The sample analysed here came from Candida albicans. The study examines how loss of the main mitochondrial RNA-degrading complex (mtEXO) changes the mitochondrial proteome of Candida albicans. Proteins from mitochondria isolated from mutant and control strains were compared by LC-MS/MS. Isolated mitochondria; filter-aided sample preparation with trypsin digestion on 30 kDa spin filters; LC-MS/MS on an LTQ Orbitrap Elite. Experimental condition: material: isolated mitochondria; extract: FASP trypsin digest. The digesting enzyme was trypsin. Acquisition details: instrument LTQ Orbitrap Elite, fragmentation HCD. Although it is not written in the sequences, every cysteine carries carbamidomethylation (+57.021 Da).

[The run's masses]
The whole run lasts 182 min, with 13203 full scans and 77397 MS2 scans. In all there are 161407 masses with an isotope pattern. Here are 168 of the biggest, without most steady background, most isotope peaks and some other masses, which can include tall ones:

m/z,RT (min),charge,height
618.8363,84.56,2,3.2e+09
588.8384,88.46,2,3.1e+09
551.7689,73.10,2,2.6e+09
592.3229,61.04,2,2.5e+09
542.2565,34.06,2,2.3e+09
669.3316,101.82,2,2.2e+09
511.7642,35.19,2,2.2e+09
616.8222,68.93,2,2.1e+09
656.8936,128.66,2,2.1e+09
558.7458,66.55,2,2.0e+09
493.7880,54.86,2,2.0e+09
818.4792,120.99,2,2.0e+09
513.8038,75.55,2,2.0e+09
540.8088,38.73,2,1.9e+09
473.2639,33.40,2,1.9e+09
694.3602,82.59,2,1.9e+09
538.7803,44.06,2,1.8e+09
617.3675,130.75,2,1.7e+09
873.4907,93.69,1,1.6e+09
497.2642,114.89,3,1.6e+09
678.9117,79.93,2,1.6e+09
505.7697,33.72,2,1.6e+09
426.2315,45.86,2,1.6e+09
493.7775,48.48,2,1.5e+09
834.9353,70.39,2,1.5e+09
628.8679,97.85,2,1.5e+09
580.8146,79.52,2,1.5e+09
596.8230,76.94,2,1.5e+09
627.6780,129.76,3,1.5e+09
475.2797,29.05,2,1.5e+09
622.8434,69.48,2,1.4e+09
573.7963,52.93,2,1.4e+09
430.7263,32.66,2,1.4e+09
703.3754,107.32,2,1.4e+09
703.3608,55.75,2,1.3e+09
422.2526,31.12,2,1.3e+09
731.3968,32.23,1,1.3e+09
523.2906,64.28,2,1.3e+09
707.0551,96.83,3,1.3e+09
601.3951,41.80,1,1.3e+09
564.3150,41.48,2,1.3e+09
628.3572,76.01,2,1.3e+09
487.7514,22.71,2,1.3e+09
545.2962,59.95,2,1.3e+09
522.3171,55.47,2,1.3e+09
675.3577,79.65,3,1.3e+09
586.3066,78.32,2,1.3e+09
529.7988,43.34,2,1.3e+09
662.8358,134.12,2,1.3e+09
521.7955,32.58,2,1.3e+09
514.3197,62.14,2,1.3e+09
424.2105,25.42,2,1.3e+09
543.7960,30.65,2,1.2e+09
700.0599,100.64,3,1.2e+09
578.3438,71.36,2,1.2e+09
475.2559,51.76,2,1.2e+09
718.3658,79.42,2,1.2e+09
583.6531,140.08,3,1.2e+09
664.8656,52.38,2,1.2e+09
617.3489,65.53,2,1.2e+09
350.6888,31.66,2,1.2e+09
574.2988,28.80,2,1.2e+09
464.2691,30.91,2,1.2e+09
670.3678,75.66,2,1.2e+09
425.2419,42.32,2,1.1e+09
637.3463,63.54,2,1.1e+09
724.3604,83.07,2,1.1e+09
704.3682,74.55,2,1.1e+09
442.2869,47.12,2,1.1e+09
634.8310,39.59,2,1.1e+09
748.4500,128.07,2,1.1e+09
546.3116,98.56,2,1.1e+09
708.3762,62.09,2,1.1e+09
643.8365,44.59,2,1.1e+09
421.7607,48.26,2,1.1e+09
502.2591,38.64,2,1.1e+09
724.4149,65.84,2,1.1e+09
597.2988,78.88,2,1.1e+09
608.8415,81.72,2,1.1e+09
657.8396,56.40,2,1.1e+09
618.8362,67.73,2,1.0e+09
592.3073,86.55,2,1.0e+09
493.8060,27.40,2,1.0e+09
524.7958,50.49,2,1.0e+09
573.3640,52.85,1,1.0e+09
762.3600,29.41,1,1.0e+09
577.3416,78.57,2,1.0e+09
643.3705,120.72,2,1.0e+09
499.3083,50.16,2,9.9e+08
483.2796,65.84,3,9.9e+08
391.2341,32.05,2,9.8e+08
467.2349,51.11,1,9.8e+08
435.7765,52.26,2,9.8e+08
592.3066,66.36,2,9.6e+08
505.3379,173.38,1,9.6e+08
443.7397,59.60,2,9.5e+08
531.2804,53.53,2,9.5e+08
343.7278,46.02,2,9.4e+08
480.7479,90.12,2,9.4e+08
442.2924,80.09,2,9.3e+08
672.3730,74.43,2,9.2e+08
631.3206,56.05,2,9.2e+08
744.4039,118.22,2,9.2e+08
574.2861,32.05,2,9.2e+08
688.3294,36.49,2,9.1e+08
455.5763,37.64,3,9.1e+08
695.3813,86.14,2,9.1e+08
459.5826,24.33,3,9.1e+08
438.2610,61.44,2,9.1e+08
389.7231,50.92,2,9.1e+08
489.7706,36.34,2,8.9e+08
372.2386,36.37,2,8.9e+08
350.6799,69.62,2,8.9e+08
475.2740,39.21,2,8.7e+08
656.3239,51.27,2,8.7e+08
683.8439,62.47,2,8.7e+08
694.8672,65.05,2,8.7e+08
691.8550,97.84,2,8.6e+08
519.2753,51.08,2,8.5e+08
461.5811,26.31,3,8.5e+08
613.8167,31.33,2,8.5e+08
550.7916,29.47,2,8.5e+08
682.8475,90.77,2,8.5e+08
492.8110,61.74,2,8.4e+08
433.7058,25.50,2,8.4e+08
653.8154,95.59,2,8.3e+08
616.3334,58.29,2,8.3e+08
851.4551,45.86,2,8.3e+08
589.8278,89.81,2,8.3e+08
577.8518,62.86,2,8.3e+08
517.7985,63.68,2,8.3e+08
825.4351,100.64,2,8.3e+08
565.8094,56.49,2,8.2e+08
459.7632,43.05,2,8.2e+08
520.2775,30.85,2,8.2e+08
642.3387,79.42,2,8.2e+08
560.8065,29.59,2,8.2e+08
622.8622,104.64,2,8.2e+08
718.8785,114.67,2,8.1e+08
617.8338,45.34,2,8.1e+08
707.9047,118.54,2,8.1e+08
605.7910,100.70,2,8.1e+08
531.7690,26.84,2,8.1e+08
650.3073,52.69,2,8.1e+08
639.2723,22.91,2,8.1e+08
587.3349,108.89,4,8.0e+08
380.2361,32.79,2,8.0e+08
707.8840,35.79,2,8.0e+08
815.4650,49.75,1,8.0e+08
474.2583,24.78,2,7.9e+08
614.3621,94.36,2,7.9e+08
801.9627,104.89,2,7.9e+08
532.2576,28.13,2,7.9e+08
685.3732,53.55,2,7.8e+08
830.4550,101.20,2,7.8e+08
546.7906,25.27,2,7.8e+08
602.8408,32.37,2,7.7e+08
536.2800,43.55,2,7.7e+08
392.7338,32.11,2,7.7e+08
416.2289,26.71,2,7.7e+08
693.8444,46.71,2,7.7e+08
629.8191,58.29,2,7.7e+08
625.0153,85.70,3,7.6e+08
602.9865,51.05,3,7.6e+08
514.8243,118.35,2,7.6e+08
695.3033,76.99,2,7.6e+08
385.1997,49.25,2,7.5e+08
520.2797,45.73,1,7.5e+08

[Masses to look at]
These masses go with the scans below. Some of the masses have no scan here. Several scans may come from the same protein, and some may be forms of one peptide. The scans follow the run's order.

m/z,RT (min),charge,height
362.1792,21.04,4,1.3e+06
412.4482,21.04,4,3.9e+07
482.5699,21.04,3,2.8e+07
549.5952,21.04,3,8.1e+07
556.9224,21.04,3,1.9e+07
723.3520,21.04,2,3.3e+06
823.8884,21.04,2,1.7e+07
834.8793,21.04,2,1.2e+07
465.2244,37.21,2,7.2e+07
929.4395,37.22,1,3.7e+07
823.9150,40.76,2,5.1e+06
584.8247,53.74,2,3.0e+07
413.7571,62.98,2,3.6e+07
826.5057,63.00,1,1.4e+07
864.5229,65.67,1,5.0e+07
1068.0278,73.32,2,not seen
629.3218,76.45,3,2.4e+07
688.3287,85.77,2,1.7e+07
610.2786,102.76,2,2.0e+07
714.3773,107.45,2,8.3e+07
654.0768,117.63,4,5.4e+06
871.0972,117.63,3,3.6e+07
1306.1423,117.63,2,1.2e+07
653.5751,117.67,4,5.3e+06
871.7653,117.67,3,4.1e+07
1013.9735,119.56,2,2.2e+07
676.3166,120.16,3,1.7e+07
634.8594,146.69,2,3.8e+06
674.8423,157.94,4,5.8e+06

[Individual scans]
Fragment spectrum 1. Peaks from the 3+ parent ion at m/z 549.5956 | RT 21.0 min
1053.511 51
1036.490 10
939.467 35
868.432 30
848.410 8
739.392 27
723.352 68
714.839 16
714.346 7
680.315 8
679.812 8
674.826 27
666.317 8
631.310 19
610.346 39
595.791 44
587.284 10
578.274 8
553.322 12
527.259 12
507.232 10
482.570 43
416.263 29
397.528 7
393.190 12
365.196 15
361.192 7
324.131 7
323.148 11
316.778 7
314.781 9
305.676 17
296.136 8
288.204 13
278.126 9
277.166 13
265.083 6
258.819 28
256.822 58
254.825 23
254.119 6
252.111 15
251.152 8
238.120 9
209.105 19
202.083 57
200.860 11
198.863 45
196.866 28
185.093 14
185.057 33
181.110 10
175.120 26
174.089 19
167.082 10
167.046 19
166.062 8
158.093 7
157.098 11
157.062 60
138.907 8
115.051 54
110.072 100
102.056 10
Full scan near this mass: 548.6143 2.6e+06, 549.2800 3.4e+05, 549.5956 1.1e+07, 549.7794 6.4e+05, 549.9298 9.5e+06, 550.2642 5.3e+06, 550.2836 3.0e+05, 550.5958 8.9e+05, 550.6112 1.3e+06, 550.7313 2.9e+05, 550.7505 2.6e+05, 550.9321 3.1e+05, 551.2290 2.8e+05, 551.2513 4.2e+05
Fragment matches: E immonium 102.056 | H immonium 110.072 | int PS-CO 157.098 | y1-NH3 158.093 | int PS-H2O 167.082 | a2 174.089 | y1 175.120 | int AH-CO 181.110 | b2-NH3 185.057 | int PS 185.093 | b2 202.083 | int AH 209.105 | int HN 252.111 | y4^2 277.166 | int SAH-H2O 278.126 | y2 288.204 | int SAH 296.136 | y5^2 305.676 | int AHN 323.148 | int EGH 324.131 | y6-H2O^2 361.192 | int PSAH 393.190 | y3 416.263 | y13^3 482.570 | int PSAHN 507.232 | y9^2 527.259 | y4 553.322 | int PSAHNA 578.274 | y10^2 595.791 | y5 610.346 | y11^2 631.310 | y12-NH3^2 666.317 | y12^2 674.826 | y13-H2O^2 714.346 | y13-NH3^2 714.839 | y13^2 723.352 | y6 739.392 | y7 868.432 | y8 939.467 | y9-NH3 1036.490 | y9 1053.511
Top candidate: SNPSAHNAEEGHQLR (prob. 99%)
From: Dip5p (DIP5, A0A1D8PCR4)

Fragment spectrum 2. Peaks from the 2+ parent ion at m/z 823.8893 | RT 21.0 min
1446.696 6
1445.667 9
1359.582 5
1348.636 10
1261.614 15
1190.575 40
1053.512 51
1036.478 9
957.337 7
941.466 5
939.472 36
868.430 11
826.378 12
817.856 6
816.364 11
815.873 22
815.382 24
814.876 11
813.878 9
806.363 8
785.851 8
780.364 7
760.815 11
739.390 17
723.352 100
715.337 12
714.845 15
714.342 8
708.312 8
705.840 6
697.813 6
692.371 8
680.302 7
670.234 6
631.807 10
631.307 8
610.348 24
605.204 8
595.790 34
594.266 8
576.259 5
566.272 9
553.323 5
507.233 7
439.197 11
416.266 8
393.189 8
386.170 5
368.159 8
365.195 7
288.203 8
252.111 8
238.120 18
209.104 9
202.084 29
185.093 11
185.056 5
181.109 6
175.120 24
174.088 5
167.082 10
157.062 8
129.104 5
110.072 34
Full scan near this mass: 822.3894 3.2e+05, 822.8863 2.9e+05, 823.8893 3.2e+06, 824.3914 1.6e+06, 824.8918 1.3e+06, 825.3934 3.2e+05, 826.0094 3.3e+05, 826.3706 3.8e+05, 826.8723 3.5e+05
The same neutral mass as scan 1, in a different charge state and at about the same time. The peaks in common include that scan's y5, y6, y7, y8, y9, y10^2, y11^2 and y13^2.
Fragment matches: H immonium 110.072 | int PS-H2O 167.082 | a2 174.088 | y1 175.120 | int AH-CO 181.109 | b2-NH3 185.056 | int PS 185.093 | b2 202.084 | int AH 209.104 | int HN 252.111 | y2 288.203 | b4-H2O 368.159 | b4 386.170 | int PSAH 393.189 | y3 416.266 | b5-H2O 439.197 | int PSAHN 507.233 | y4 553.323 | a6 566.272 | b6-H2O 576.259 | b6 594.266 | y10^2 595.790 | y5 610.348 | y11^2 631.307 | y11^2 isotope 631.807 | b13^2 680.302 | b7 708.312 | y13-H2O^2 714.342 | y13-NH3^2 714.845 | y13^2 723.352 | y6 739.390 | y14^2 780.364 | prec-H2O^2 814.876 | prec-NH3^2 815.382 | y7 868.430 | y8 939.472 | y9-NH3 1036.478 | y9 1053.512 | y10 1190.575 | y11 1261.614 | y12 1348.636 | b13 1359.582
Top candidate: SNPSAHNAEEGHQLR (prob. 99%)
From: Dip5p (DIP5, A0A1D8PCR4)

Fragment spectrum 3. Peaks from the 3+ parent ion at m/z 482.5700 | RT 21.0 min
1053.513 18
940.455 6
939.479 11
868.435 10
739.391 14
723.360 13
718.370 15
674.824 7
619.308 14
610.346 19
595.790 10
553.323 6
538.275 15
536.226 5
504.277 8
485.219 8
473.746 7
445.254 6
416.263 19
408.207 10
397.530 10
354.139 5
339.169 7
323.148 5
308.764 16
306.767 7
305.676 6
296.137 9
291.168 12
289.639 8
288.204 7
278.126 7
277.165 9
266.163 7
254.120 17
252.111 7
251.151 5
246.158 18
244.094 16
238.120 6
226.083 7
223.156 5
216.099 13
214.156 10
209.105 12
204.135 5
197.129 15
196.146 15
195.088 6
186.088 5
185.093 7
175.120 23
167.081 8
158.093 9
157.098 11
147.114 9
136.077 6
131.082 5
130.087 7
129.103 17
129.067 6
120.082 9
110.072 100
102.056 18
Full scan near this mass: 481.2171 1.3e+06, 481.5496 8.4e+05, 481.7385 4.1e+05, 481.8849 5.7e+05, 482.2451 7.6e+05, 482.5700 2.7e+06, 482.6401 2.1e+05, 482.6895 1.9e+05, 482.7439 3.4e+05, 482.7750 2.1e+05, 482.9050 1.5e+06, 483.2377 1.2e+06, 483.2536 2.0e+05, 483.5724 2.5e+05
Compared with scan 2, this peptide measures about 201.08 Da lighter. The two peak together, so the shorter may have broken off the longer in the ion source. Shared peaks include scan 2's y2, y3, y4, y5, y6, y7, y9 and y10^2. Shifted by that mass: scan 2's b4 to 185.093 (b2 here).
Fragment matches: E immonium 102.056 | H immonium 110.072 | a2 157.098 | y1-NH3 158.093 | b2-H2O 167.081 | y1 175.120 | b2 185.093 | int NA 186.088 | int GH 195.088 | int AH 209.105 | b3-H2O 238.120 | int HN 252.111 | b5^2 254.120 | y4^2 277.165 | int SAH-H2O 278.126 | y2 288.204 | b6^2 289.639 | int SAH 296.137 | y5^2 305.676 | int AHN 323.148 | y10^3 397.530 | y3 416.263 | y4 553.323 | y10^2 595.790 | y5 610.346 | y12^2 674.824 | y6 739.391 | y7 868.435 | y9 1053.513
Top candidate: PSAHNAEEGHQLR (prob. 99%)
From: Dip5p (DIP5, A0A1D8PCR4)

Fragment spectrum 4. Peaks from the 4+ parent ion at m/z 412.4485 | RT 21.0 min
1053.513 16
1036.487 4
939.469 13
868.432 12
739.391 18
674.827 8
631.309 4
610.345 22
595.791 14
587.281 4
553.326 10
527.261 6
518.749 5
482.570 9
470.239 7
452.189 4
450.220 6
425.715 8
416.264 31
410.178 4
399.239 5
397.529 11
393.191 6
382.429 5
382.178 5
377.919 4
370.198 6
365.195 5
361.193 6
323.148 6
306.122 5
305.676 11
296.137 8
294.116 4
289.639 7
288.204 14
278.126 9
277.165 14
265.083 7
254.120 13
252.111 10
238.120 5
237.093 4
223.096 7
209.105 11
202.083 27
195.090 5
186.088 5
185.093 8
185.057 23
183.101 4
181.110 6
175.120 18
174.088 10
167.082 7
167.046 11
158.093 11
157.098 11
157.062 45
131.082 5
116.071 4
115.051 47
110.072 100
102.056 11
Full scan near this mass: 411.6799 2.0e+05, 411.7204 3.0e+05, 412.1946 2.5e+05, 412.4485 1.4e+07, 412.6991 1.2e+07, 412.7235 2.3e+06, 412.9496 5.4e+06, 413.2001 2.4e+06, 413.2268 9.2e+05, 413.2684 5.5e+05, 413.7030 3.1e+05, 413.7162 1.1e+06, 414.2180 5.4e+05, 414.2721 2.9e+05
Same neutral mass as scan 1, at another charge and at about the same time. Shared peaks include scan 1's y7, y8, y9, y9^2, y10^2, y11^2, y12^2 and y13^3.
Fragment matches: E immonium 102.056 | H immonium 110.072 | int PS-CO 157.098 | y1-NH3 158.093 | int PS-H2O 167.082 | a2 174.088 | y1 175.120 | int AH-CO 181.110 | b2-NH3 185.057 | int PS 185.093 | int NA 186.088 | int GH 195.090 | b2 202.083 | int AH 209.105 | int HN 252.111 | y4^2 277.165 | int SAH-H2O 278.126 | y2 288.204 | int SAH 296.137 | y5^2 305.676 | int AHN 323.148 | y6-H2O^2 361.193 | y6^2 370.198 | int PSAH 393.191 | y10^3 397.529 | y3-NH3 399.239 | int SAHN 410.178 | y3 416.264 | y7-H2O^2 425.715 | y12^3 450.220 | int HNAE 452.189 | y8^2 470.239 | y13^3 482.570 | y9-NH3^2 518.749 | y9^2 527.261 | y4 553.326 | y10-NH3^2 587.281 | y10^2 595.791 | y5 610.345 | y11^2 631.309 | y12^2 674.827 | y6 739.391 | y7 868.432 | y8 939.469 | y9-NH3 1036.487 | y9 1053.513
Top candidate: SNPSAHNAEEGHQLR (prob. 99%)
From: Dip5p (DIP5, A0A1D8PCR4)

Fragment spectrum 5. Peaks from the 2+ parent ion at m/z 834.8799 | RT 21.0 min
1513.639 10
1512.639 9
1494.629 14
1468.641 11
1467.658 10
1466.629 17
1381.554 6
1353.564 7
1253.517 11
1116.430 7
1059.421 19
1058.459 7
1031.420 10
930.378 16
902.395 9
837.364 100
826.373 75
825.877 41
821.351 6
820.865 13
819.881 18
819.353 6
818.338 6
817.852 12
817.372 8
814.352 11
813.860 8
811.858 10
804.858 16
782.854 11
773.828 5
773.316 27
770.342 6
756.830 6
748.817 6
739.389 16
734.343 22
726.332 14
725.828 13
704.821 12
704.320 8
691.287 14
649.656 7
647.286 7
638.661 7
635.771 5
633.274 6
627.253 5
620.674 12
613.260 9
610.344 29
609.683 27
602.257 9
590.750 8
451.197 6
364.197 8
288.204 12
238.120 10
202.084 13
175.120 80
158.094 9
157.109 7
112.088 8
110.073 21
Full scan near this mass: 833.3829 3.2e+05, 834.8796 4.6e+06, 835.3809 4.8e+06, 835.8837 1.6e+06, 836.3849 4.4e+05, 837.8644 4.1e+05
Compared with scan 1, the neutral mass is about 21.98 Da heavier. Recurring here: scan 1's b2, y1, y2, y5 and y6. Shifted by that mass, divided by the ion's charge: scan 1's y13^2 to 734.343.
Fragment matches: H immonium 110.073 | R-NH3 immonium 112.088 | y1-H2O 157.109 | y1-NH3 158.094 | y1 175.120 | b2 202.084 | y2 288.204 | y5 610.344 | b12^2 627.253 | b13^2 691.287 | y13-NH3^2 725.828 | y13-NH3^2 isotope 726.332 | y13^2 734.343 | y6 739.389 | y14-NH3^2 782.854 | prec-H2O^2 825.877 | prec-NH3^2 826.373 | b9 930.378 | a10 1031.420 | y9-NH3 1058.459 | b10 1059.421 | b11 1116.430 | a13 1353.564 | b13 1381.554 | b14 1494.629
Top candidate: SNPSAHNAEEGHQLR plus a sodium ion in place of a proton (+21.982 Da), site not determined (prob. 90%)
From: Dip5p (DIP5, A0A1D8PCR4)

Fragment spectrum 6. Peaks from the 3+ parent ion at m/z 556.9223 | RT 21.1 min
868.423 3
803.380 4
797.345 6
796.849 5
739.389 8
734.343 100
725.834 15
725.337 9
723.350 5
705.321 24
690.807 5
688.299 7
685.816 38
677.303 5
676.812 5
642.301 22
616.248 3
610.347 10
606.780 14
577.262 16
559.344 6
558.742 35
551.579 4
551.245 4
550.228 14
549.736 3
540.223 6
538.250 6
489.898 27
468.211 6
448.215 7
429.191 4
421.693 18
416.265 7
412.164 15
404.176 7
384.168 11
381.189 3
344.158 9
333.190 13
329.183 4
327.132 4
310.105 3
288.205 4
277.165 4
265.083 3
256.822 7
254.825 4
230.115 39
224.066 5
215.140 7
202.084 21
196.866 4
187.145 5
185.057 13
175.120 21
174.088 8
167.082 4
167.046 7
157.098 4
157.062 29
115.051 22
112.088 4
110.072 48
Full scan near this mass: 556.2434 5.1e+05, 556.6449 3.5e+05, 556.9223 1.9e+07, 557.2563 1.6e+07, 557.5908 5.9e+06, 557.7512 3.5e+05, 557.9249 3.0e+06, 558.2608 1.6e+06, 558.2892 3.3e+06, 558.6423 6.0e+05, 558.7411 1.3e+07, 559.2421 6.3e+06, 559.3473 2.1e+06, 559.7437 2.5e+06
Same neutral mass as scan 5, at another charge and at about the same time. Shared peaks include that scan's b2, y1, y2, y5, y6 and y13^2.
Fragment matches: H immonium 110.072 | R-NH3 immonium 112.088 | a2 174.088 | y1 175.120 | b2-NH3 185.057 | b2 202.084 | y4^2 277.165 | y2 288.205 | y3 416.265 | y13^3 489.898 | y9^2 538.250 | prec-NH3^3 551.245 | prec-NH3^3 isotope 551.579 | y10^2 606.780 | y5 610.347 | y11^2 642.301 | y12-H2O^2 676.812 | y12-NH3^2 677.303 | y12^2 685.816 | y13-H2O^2 725.337 | y13-NH3^2 725.834 | y13^2 734.343 | y6 739.389
Top candidate: SNPSAHNAEEGHQLR, carrying a sodium ion in place of a proton (+21.982 Da) at an undetermined site (prob. 90%)
From: Dip5p (DIP5, A0A1D8PCR4)

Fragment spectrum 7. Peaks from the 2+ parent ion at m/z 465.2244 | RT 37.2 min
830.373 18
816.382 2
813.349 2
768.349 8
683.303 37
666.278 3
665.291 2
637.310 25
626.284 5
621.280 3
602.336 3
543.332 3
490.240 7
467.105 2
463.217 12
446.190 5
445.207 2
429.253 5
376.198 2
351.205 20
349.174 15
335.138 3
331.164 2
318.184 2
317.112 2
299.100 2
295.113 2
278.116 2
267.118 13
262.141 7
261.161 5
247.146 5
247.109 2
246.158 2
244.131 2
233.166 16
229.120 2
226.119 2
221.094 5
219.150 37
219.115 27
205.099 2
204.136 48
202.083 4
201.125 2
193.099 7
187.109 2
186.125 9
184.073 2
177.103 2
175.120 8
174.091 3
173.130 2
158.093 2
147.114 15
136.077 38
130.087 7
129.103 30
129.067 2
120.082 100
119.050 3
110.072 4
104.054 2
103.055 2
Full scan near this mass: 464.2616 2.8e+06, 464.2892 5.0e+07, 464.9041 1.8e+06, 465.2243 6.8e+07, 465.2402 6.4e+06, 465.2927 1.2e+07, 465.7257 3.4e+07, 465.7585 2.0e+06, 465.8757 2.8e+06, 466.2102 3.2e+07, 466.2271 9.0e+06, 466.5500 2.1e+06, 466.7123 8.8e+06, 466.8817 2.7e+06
Fragment matches: F immonium 120.082 | y1-H2O 129.103 | y1-NH3 130.087 | Y immonium 136.077 | y1 147.114 | int FG-CO 177.103 | int NS-H2O 184.073 | int GY-CO 193.099 | int NS 202.083 | int FG 205.099 | a2 219.150 | int GY 221.094 | y2-H2O 244.131 | b2 247.146 | y2 262.141 | int YN 278.116 | int NSD-H2O 299.100 | int NSD 317.112 | y3-H2O 331.164 | int GYN 335.138 | y3 349.174 | y4-H2O 445.207 | y4-NH3 446.190 | y4 463.217 | y5 626.284 | y6-H2O 665.291 | y6-NH3 666.278 | y6 683.303 | y7-NH3 813.349 | y7 830.373
Top candidate: VFGYNSDK (prob. 99%)
From: Dip5p (DIP5, A0A1D8PCR4)
Probable co-eluting peptide: YMFNNSR/2 at m/z 466.21, with y1 175.120 | b2 295.113 | y3 376.198 | y4 490.240 | y5 637.310 | y6 768.349

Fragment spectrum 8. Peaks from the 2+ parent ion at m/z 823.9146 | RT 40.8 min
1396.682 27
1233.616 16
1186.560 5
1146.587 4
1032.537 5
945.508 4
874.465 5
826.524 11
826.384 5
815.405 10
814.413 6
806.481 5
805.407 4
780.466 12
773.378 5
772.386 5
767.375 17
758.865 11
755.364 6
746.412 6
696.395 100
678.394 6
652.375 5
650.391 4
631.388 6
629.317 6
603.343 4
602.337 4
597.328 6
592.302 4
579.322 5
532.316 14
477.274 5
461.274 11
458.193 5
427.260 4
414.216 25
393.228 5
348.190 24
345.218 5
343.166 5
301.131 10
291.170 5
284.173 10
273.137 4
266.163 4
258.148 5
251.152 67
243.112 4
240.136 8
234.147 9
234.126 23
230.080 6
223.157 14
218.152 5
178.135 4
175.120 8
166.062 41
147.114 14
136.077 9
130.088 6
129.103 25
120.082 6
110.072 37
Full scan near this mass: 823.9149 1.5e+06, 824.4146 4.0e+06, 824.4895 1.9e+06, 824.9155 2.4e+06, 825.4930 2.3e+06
Fragment matches: H immonium 110.072 | y1-H2O 129.103 | y1-NH3 130.088 | Y immonium 136.077 | y1 147.114 | a2 223.157 | y2 234.147 | b2 251.152 | int HY-CO 273.137 | y3 291.170 | int HY 301.131 | int QDV 343.166 | y4 348.190 | b3 414.216 | y5 461.274 | y6 532.316 | y7 631.388 | y8 746.412 | b7-H2O 755.364 | y15-NH3^2 758.865 | y15^2 767.375 | prec-NH3^2 815.405 | y9 874.465 | y10 945.508 | y11 1032.537 | y12 1146.587 | b11 1186.560 | y13 1233.616 | y14 1396.682
Top candidate: IHYSNSAQDVAIGGSK (prob. 99%)
From: Dip5p (DIP5, A0A1D8PCR4)

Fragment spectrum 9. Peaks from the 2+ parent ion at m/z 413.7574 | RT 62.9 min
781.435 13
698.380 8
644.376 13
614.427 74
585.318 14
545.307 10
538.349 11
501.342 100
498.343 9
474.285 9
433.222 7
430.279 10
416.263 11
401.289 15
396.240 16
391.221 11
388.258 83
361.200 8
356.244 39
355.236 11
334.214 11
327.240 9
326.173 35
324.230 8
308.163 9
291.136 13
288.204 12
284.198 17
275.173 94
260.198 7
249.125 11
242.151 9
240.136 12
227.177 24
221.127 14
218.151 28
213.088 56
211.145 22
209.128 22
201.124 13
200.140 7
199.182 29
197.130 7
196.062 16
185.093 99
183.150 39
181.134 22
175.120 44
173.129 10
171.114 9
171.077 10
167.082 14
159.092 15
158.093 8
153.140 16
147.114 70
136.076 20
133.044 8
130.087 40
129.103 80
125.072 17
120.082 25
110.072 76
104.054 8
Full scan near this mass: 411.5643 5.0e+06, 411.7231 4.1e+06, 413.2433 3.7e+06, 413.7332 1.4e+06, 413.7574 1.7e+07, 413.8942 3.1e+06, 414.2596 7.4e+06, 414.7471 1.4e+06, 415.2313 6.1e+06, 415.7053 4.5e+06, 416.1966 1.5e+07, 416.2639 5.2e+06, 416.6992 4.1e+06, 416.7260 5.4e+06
Fragment matches: y1-H2O 129.103 | y1-NH3 130.087 | y1 147.114 | int LG 171.114 | int PL-CO 183.150 | a2 185.093 | int LL-CO 199.182 | y2-H2O 200.140 | y2-NH3 201.124 | int PL 211.145 | b2 213.088 | y2 218.151 | int LL 227.177 | int LGA 242.151 | y3 275.173 | int LLG 284.198 | b3-H2O 308.163 | int PLL 324.230 | b3 326.173 | int LLGA 355.236 | y7^2 356.244 | y4 388.258 | y5 501.342 | y6 614.427
Top candidate: DPLLLGAK (prob. 99%)
From: Dip5p (DIP5, A0A1D8PCR4)
Probable co-eluting peptide: VGSLVHVDAALR/3 at m/z 412.91, with y1 175.120 | y2 288.204 | y4 430.279 | y5 545.307 | y6 644.376 | y7 781.435

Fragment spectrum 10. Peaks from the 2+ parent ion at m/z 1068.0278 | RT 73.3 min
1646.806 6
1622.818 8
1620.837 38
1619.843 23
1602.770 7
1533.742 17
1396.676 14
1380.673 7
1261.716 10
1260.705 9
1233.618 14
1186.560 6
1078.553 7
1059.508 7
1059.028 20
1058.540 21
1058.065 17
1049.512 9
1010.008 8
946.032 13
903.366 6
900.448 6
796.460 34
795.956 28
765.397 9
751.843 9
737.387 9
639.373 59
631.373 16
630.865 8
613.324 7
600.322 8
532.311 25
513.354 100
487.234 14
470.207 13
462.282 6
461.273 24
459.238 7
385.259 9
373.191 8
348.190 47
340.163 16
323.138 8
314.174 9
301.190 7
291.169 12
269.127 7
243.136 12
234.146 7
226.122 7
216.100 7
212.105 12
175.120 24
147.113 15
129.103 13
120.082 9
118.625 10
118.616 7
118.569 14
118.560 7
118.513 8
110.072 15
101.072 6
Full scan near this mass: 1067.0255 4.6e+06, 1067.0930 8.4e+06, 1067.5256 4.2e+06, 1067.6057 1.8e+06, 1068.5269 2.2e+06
Fragment matches: Q immonium 101.072 | H immonium 110.072 | F immonium 120.082 | y1-H2O 129.103 | y1 147.113 | b2 212.105 | int PGA 226.122 | y2 234.146 | b3 269.127 | y3 291.169 | b4-NH3 323.138 | b4 340.163 | y4 348.190 | int PGAF 373.191 | a5 459.238 | y5 461.273 | b5-NH3 470.207 | b5 487.234 | y6 532.311 | b6 600.322 | y7 631.373 | b7 737.387 | b14^2 751.843 | b8 900.448 | y20^2 1010.008 | y13 1233.618 | y14 1396.676 | y15 1533.742 | y16 1646.806
Top candidate: NPGAFIHYSNSAQDVAIGGSK picked at isotope +2 (prob. 99%)
From: Dip5p (DIP5, A0A1D8PCR4)

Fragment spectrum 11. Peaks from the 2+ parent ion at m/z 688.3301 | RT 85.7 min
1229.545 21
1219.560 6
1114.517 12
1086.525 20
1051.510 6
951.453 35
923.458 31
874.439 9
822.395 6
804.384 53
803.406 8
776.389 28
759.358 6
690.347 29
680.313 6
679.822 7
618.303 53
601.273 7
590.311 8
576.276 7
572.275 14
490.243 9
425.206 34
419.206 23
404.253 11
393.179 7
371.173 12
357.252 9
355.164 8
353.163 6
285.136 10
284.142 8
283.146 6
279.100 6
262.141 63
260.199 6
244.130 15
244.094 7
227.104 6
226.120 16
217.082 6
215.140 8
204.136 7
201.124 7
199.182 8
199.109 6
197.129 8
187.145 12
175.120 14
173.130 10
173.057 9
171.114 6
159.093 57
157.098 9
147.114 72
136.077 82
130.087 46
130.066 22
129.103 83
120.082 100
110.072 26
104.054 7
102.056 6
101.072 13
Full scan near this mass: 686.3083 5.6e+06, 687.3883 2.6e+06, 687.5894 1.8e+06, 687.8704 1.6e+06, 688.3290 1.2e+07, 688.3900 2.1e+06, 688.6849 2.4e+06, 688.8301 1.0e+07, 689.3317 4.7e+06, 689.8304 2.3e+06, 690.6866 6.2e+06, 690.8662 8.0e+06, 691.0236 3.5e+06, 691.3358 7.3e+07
Fragment matches: Q immonium 101.072 | F immonium 120.082 | y1-H2O 129.103 | y1-NH3 130.087 | Y immonium 136.077 | y1 147.114 | W immonium 159.093 | y2-H2O 244.130 | y2 262.141 | int YD 279.100 | b3 419.206 | y3 425.206 | b4 490.243 | y4 572.275 | a5 590.311 | b5-NH3 601.273 | b5 618.303 | prec-NH3^2 679.822 | a6 776.389 | b6 804.384 | a7 923.458 | b7 951.453 | a8 1086.525 | b8 1114.517 | y9 1219.560 | b9 1229.545
Top candidate: RFDAQWFYDK (prob. 99%)
From: Dip5p (DIP5, A0A1D8PCR4)

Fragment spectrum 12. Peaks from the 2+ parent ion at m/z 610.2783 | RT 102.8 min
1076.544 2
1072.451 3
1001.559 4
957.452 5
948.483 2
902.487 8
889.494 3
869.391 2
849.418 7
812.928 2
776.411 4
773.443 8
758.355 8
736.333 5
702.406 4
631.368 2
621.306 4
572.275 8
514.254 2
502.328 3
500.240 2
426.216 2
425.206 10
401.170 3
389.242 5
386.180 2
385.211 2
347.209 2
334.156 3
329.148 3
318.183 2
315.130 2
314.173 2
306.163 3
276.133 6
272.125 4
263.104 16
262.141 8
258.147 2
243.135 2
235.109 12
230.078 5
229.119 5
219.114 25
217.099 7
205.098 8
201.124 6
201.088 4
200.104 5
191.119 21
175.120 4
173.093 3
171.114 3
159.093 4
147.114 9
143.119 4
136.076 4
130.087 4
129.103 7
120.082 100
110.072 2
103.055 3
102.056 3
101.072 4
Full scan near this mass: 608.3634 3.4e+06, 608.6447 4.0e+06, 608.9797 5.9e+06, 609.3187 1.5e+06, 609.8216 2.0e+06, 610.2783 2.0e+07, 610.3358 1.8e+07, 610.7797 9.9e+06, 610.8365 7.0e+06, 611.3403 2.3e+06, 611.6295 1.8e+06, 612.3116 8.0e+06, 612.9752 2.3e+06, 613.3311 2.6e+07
Compared with scan 11, the neutral mass is about 156.10 Da lighter. Shared peaks include that scan's y1, y2, y3 and y4. Shifted by that mass: scan 11's b3 to 263.104 (b2 here).
Fragment matches: Q immonium 101.072 | F immonium 120.082 | y1-H2O 129.103 | y1-NH3 130.087 | Y immonium 136.076 | y1 147.114 | W immonium 159.093 | int AQ 200.104 | a2 235.109 | y2 262.141 | b2 263.104 | int WF-CO 306.163 | int DAQ 315.130 | int WF 334.156 | y3 425.206 | y4 572.275 | y5 758.355 | y6-NH3 869.391 | y7 957.452
Top candidate: FDAQWFYDK (prob. 99%)
From: Dip5p (DIP5, A0A1D8PCR4)
Probable co-eluting peptide: FAVEAAEILEK/2 at m/z 610.34, with b2 219.114 | b3 318.183 | y3 389.242 | y4 502.328 | y5 631.368 | y6 702.406 | y7 773.443 | y8 902.487 | y9 1001.559

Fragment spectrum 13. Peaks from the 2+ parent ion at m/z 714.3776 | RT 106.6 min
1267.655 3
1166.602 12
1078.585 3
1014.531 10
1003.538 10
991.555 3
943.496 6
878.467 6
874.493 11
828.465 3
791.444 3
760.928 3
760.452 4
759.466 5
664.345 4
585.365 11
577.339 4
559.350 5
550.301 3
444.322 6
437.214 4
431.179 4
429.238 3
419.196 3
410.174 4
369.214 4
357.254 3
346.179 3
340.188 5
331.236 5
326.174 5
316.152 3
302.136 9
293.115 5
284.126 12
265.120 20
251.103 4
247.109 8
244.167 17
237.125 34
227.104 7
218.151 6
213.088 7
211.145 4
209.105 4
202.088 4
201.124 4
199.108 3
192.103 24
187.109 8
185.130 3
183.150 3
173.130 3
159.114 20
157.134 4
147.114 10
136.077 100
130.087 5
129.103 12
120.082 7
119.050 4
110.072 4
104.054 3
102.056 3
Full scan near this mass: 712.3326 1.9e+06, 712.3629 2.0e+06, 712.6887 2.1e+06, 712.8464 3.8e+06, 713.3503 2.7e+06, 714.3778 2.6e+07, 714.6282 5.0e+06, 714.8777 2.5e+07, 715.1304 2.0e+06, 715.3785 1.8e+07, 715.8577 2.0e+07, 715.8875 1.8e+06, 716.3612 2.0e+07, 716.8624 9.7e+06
Fragment matches: y1-H2O 129.103 | y1-NH3 130.087 | Y immonium 136.077 | y1 147.114 | a2 159.114 | b2 187.109 | y2 244.167 | int SVD-H2O 284.126 | int SVD 302.136 | y3 357.254 | b4-H2O 419.196 | y5 577.339 | y8 878.467 | y9 991.555 | y10 1078.585
Top candidate: SVYSLSVDGYLPK (prob. 99%)
From: Dip5p (DIP5, A0A1D8PCR4)

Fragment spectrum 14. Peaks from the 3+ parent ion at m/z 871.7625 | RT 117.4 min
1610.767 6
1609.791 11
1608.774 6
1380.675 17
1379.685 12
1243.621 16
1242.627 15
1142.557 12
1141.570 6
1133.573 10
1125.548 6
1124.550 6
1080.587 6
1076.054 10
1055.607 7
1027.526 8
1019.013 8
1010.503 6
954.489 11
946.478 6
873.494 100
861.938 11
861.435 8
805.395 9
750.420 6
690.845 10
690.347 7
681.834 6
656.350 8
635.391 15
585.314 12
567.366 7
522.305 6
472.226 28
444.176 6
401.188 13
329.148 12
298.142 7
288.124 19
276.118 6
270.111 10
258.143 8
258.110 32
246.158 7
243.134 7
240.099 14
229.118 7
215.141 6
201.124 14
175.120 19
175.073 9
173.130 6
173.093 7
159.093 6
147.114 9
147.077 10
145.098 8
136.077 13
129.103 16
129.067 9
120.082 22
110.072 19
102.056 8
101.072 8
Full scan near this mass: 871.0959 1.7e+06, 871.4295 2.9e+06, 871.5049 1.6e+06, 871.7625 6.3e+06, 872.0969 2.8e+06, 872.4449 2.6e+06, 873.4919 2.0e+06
Fragment matches: Q immonium 101.072 | E immonium 102.056 | H immonium 110.072 | Y immonium 136.077 | a2 147.077 | b2 175.073 | y1 175.120 | y2 246.158 | b3-H2O 258.110 | b3 276.118 | b4-H2O 329.148 | b5-H2O 444.176 | y4 522.305 | y5 635.391 | y11-NH3^2 681.834 | y11^2 690.347 | y11^2 isotope 690.845 | y6 750.420 | y14^2 861.435 | y14^2 isotope 861.938 | y16^2 954.489 | y8-NH3 1010.503 | y17^2 1019.013 | y8 1027.526 | y9-NH3 1124.550 | y9-NH3 isotope 1125.548 | y9 1141.570 | y10 1242.627 | y10 isotope 1243.621 | y11 1379.685 | y13 1608.774 | y13 isotope 1609.791
Top candidate: SSTADLESVITQHTNNYDLYIAR picked at isotope +2 (prob. 95%)
From: Dip5p (DIP5, A0A1D8PCR4)

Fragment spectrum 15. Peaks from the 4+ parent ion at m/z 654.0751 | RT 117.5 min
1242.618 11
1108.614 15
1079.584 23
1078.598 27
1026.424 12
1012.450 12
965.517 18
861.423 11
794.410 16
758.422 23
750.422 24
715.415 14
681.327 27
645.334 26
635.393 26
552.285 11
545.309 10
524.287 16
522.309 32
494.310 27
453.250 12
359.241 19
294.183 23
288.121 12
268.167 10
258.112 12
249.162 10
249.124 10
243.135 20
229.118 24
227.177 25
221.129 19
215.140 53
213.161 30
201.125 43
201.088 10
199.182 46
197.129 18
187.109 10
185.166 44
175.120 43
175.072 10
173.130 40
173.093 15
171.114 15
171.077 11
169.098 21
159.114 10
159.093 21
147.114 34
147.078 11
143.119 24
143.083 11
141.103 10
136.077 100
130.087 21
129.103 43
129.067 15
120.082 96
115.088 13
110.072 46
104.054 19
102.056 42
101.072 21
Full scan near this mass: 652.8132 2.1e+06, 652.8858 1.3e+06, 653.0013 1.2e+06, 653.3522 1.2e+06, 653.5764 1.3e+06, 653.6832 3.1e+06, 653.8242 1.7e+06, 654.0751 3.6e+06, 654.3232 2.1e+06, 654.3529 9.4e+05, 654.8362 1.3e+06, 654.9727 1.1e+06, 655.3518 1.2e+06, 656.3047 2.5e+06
Fragment matches: Q immonium 101.072 | E immonium 102.056 | H immonium 110.072 | Y immonium 136.077 | a2 147.078 | b2 175.072 | y1 175.120 | b3-H2O 258.112 | int TAD 288.121 | y3 359.241 | y4 522.309 | y5 635.393 | y6 750.422 | y10 1242.618
Top candidate: SSTADLESVITQHTNNYDLYIAR picked at isotope +2 (prob. 85%)
From: Dip5p (DIP5, A0A1D8PCR4)

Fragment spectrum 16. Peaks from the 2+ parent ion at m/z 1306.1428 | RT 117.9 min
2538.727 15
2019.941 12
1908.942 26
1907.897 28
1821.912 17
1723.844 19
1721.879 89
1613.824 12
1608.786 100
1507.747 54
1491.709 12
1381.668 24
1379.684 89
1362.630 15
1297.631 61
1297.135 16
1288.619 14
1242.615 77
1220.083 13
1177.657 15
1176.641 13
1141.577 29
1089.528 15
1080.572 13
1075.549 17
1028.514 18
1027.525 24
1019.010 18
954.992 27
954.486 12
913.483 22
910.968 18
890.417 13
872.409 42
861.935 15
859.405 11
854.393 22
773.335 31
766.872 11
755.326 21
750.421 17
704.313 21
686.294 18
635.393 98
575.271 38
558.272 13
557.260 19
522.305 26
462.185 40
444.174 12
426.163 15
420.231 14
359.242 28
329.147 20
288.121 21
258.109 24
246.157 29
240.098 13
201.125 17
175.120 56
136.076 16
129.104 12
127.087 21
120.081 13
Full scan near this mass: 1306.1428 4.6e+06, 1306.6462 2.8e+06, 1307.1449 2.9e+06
Fragment matches: Y immonium 136.076 | y1 175.120 | y2 246.157 | b3-H2O 258.109 | int TAD 288.121 | b4-H2O 329.147 | y3 359.242 | b5-H2O 444.174 | b5 462.185 | y4 522.305 | b6-H2O 557.260 | b6 575.271 | y5 635.393 | b7-H2O 686.294 | b7 704.313 | y6 750.421 | b8-H2O 773.335 | b9-H2O 872.409 | b9 890.417 | y15^2 910.968 | y7 913.483 | y16^2 954.486 | y16^2 isotope 954.992 | y17^2 1019.010 | y8 1027.525 | y18^2 1075.549 | y9 1141.577 | y10 1242.615 | prec-H2O^2 1297.135 | prec-NH3^2 1297.631 | y11-NH3 1362.630 | y11 1379.684 | y12 1507.747 | y13 1608.786 | y14 1721.879
Top candidate: SSTADLESVITQHTNNYDLYIAR (prob. 99%)
From: Dip5p (DIP5, A0A1D8PCR4)

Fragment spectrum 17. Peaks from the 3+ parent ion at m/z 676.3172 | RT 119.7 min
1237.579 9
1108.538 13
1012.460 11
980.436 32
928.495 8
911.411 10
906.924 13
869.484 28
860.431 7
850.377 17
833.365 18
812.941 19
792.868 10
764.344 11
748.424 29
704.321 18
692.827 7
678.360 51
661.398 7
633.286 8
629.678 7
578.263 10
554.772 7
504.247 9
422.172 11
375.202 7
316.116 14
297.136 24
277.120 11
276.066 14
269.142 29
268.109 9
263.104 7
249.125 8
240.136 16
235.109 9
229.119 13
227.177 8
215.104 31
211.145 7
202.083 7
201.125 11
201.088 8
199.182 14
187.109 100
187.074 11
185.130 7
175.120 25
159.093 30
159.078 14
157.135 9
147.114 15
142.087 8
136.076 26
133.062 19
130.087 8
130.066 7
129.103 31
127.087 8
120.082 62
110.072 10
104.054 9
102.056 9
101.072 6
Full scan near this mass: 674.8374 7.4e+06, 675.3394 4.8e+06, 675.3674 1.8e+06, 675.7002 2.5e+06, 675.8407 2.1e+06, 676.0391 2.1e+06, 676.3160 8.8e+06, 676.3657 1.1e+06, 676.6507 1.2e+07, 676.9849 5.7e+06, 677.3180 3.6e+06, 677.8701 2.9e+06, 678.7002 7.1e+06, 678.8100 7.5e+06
Fragment matches: E immonium 102.056 | F immonium 120.082 | y1 175.120 | a2 187.109 | b2 215.104 | int DAE 316.116 | y3 375.202 | y4 504.247 | y9^2 554.772 | y5 633.286 | y11^2 692.827 | y6 704.321 | y13^2 792.868 | y7 833.365 | y14^2 850.377 | y15^2 906.924 | y8 980.436 | y9 1108.538 | y10 1237.579
Top candidate: DVIDAEFEKFEAEEAER (prob. 99%)
From: Dip5p (DIP5, A0A1D8PCR4)

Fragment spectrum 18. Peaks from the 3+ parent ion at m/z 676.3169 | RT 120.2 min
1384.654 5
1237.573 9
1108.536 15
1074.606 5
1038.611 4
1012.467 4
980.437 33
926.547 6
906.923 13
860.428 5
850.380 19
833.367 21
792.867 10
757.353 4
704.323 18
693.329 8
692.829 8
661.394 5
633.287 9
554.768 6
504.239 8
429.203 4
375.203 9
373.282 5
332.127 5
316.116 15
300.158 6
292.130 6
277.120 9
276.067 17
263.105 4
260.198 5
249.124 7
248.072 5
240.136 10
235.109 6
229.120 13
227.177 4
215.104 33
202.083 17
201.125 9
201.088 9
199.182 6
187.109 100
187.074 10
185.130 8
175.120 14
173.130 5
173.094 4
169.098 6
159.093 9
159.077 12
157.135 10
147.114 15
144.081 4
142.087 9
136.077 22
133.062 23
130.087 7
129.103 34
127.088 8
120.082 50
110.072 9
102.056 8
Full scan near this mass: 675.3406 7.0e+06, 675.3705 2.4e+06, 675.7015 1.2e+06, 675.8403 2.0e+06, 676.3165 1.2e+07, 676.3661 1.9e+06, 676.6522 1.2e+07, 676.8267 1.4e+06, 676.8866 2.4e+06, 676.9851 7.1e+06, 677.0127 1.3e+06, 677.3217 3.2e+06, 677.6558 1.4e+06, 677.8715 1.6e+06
Same precursor as scan 17. Recurring here: that scan's y8, y9, y9^2, y10, y11^2, y13^2, y14^2 and y15^2.
Fragment matches: E immonium 102.056 | F immonium 120.082 | int DA-CO 159.077 | int AE-CO 173.094 | y1 175.120 | int DA 187.074 | a2 187.109 | int AE 201.088 | int ID-CO 201.125 | b2 215.104 | int ID 229.120 | int EF-CO 249.124 | int EF 277.120 | int IDA 300.158 | int DAE 316.116 | y3 375.203 | int IDAE 429.203 | y4 504.239 | y9^2 554.768 | y5 633.287 | y11^2 692.829 | y11^2 isotope 693.329 | y6 704.323 | y12^2 757.353 | y13^2 792.867 | y7 833.367 | y14^2 850.380 | y15^2 906.923 | y8 980.437 | y9 1108.536 | y10 1237.573 | y11 1384.654
Top candidate: DVIDAEFEKFEAEEAER (prob. 99%)
From: Dip5p (DIP5, A0A1D8PCR4)

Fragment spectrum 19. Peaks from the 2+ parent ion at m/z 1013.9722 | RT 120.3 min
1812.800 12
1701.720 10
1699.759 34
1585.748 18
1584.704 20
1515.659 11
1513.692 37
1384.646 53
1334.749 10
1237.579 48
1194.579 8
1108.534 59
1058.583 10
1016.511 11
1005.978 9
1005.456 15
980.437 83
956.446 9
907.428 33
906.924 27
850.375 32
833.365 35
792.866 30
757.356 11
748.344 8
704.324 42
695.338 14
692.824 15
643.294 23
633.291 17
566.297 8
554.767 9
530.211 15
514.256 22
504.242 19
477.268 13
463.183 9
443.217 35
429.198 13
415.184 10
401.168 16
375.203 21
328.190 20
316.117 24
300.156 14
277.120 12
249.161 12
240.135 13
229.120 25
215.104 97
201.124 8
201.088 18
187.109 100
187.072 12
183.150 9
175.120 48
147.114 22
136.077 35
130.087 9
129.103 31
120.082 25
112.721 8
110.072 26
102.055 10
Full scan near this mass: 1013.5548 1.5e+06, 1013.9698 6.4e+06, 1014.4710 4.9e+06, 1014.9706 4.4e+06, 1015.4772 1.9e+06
The same neutral mass as scan 17, in a different charge state. The peaks in common include scan 17's y8, y9, y9^2, y10, y11^2, y13^2, y14^2 and y15^2.
Fragment matches: E immonium 102.055 | F immonium 120.082 | y1 175.120 | int DA 187.072 | a2 187.109 | int AE 201.088 | int ID-CO 201.124 | b2 215.104 | int ID 229.120 | int EF 277.120 | int IDA 300.156 | int DAE 316.117 | b3 328.190 | y3 375.203 | int AEEA 401.168 | int IDAE 429.198 | b4 443.217 | int DAEF 463.183 | y4 504.242 | b5 514.256 | y9^2 554.767 | y5 633.291 | b6 643.294 | y11^2 692.824 | y6 704.324 | y12-H2O^2 748.344 | y12^2 757.356 | y13^2 792.866 | y7 833.365 | y14^2 850.375 | y15^2 906.924 | y15^2 isotope 907.428 | y16^2 956.446 | y8 980.437 | prec-NH3^2 1005.456 | y9 1108.534 | b10 1194.579 | y10 1237.579 | y11 1384.646 | y12 1513.692 | y13 1584.704 | y14 1699.759 | y15 1812.800
Top candidate: DVIDAEFEKFEAEEAER (prob. 99%)
From: Dip5p (DIP5, A0A1D8PCR4)

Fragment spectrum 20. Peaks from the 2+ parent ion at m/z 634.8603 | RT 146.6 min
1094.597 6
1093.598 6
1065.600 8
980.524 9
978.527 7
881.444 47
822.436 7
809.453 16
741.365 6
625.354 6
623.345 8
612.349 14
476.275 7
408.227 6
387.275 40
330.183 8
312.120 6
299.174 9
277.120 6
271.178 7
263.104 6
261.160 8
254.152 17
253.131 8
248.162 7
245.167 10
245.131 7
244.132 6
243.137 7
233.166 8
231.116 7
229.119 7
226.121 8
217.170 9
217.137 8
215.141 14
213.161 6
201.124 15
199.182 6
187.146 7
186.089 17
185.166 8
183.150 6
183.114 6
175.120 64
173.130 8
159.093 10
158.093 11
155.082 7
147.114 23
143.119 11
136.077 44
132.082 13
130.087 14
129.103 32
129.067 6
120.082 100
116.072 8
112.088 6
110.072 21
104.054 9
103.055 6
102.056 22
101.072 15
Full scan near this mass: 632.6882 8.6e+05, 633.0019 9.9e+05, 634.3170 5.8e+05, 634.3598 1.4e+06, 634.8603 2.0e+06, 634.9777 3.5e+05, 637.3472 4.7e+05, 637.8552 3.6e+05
Fragment matches: no assignments
Top candidate: not identified

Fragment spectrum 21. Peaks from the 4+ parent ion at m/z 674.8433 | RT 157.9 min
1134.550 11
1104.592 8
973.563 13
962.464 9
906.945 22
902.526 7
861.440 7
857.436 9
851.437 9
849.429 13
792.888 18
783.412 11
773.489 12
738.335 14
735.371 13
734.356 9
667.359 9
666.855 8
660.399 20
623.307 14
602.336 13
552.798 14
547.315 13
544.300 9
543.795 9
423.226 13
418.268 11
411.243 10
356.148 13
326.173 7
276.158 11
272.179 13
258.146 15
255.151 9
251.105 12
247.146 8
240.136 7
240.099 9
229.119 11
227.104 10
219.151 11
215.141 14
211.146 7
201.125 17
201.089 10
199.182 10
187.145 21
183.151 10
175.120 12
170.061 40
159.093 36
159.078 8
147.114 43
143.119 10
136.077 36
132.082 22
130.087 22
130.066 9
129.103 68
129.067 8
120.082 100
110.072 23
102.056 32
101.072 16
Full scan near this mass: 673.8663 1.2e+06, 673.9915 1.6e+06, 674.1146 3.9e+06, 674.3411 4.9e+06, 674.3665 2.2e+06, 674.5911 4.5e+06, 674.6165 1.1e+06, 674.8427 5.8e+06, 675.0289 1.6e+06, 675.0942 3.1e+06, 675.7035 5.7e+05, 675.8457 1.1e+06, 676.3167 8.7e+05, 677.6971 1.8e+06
Fragment matches: E immonium 102.056 | F immonium 120.082 | y1-H2O 129.103 | y1-NH3 130.087 | y1 147.114 | W immonium 159.093 | y2-H2O 258.146 | a2 272.179 | y2 276.158 | int PEE 356.148 | b3-NH3 411.243 | y3 423.226 | y5 623.307 | y12^2 735.371 | y6 738.335 | b6 783.412 | y13^2 792.888 | y14^2 849.429 | y15^2 906.945
Top candidate: WLKPEEVDLDTFRDVIDAEFEK picked at isotope +2 (prob. 90%)
From: Dip5p (DIP5, A0A1D8PCR4)

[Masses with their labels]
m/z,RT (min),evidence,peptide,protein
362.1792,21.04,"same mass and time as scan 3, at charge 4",PSAHNAEEGHQLR,DIP5
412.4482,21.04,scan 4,SNPSAHNAEEGHQLR,DIP5
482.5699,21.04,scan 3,PSAHNAEEGHQLR,DIP5
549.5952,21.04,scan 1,SNPSAHNAEEGHQLR,DIP5
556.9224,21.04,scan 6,SNPSAHNAEEGHQLR with a sodium ion in place of a proton (+21.982 Da) (unlocalised),DIP5
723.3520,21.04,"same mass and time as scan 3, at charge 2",PSAHNAEEGHQLR,DIP5
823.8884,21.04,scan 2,SNPSAHNAEEGHQLR,DIP5
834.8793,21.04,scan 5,SNPSAHNAEEGHQLR with a sodium ion in place of a proton (+21.982 Da) (unlocalised),DIP5
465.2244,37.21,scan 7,VFGYNSDK,DIP5
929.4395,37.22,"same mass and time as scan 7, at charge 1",VFGYNSDK,DIP5
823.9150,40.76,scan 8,IHYSNSAQDVAIGGSK,DIP5
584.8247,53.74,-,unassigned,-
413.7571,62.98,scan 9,DPLLLGAK,DIP5
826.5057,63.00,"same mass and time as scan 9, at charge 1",DPLLLGAK,DIP5
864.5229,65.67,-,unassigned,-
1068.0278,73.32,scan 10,NPGAFIHYSNSAQDVAIGGSK picked at isotope +2,DIP5
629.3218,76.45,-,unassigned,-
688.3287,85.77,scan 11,RFDAQWFYDK,DIP5
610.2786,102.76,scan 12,FDAQWFYDK,DIP5
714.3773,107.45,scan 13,SVYSLSVDGYLPK,DIP5
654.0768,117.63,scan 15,SSTADLESVITQHTNNYDLYIAR picked at isotope +2,DIP5
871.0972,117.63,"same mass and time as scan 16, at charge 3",SSTADLESVITQHTNNYDLYIAR,DIP5
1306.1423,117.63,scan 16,SSTADLESVITQHTNNYDLYIAR,DIP5
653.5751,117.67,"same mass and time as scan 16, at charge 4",SSTADLESVITQHTNNYDLYIAR,DIP5
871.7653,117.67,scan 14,SSTADLESVITQHTNNYDLYIAR picked at isotope +2,DIP5
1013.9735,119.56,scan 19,DVIDAEFEKFEAEEAER,DIP5
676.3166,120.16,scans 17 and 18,DVIDAEFEKFEAEEAER,DIP5
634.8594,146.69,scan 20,unassigned,-
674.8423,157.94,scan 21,WLKPEEVDLDTFRDVIDAEFEK picked at isotope +2,DIP5

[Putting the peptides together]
- Scans 1, 2, 3, 4, 5, 6, 7, 8, 9, 10, 11, 12, 13, 14, 15, 16, 17, 18, 19 and 21: 12 peptides of Dip5p (DIP5, A0A1D8PCR4). These scans cover residues 2-9, 18-55, 237-257, 324-331, 378-390, 532-561 and 571-580 of its 586 residues.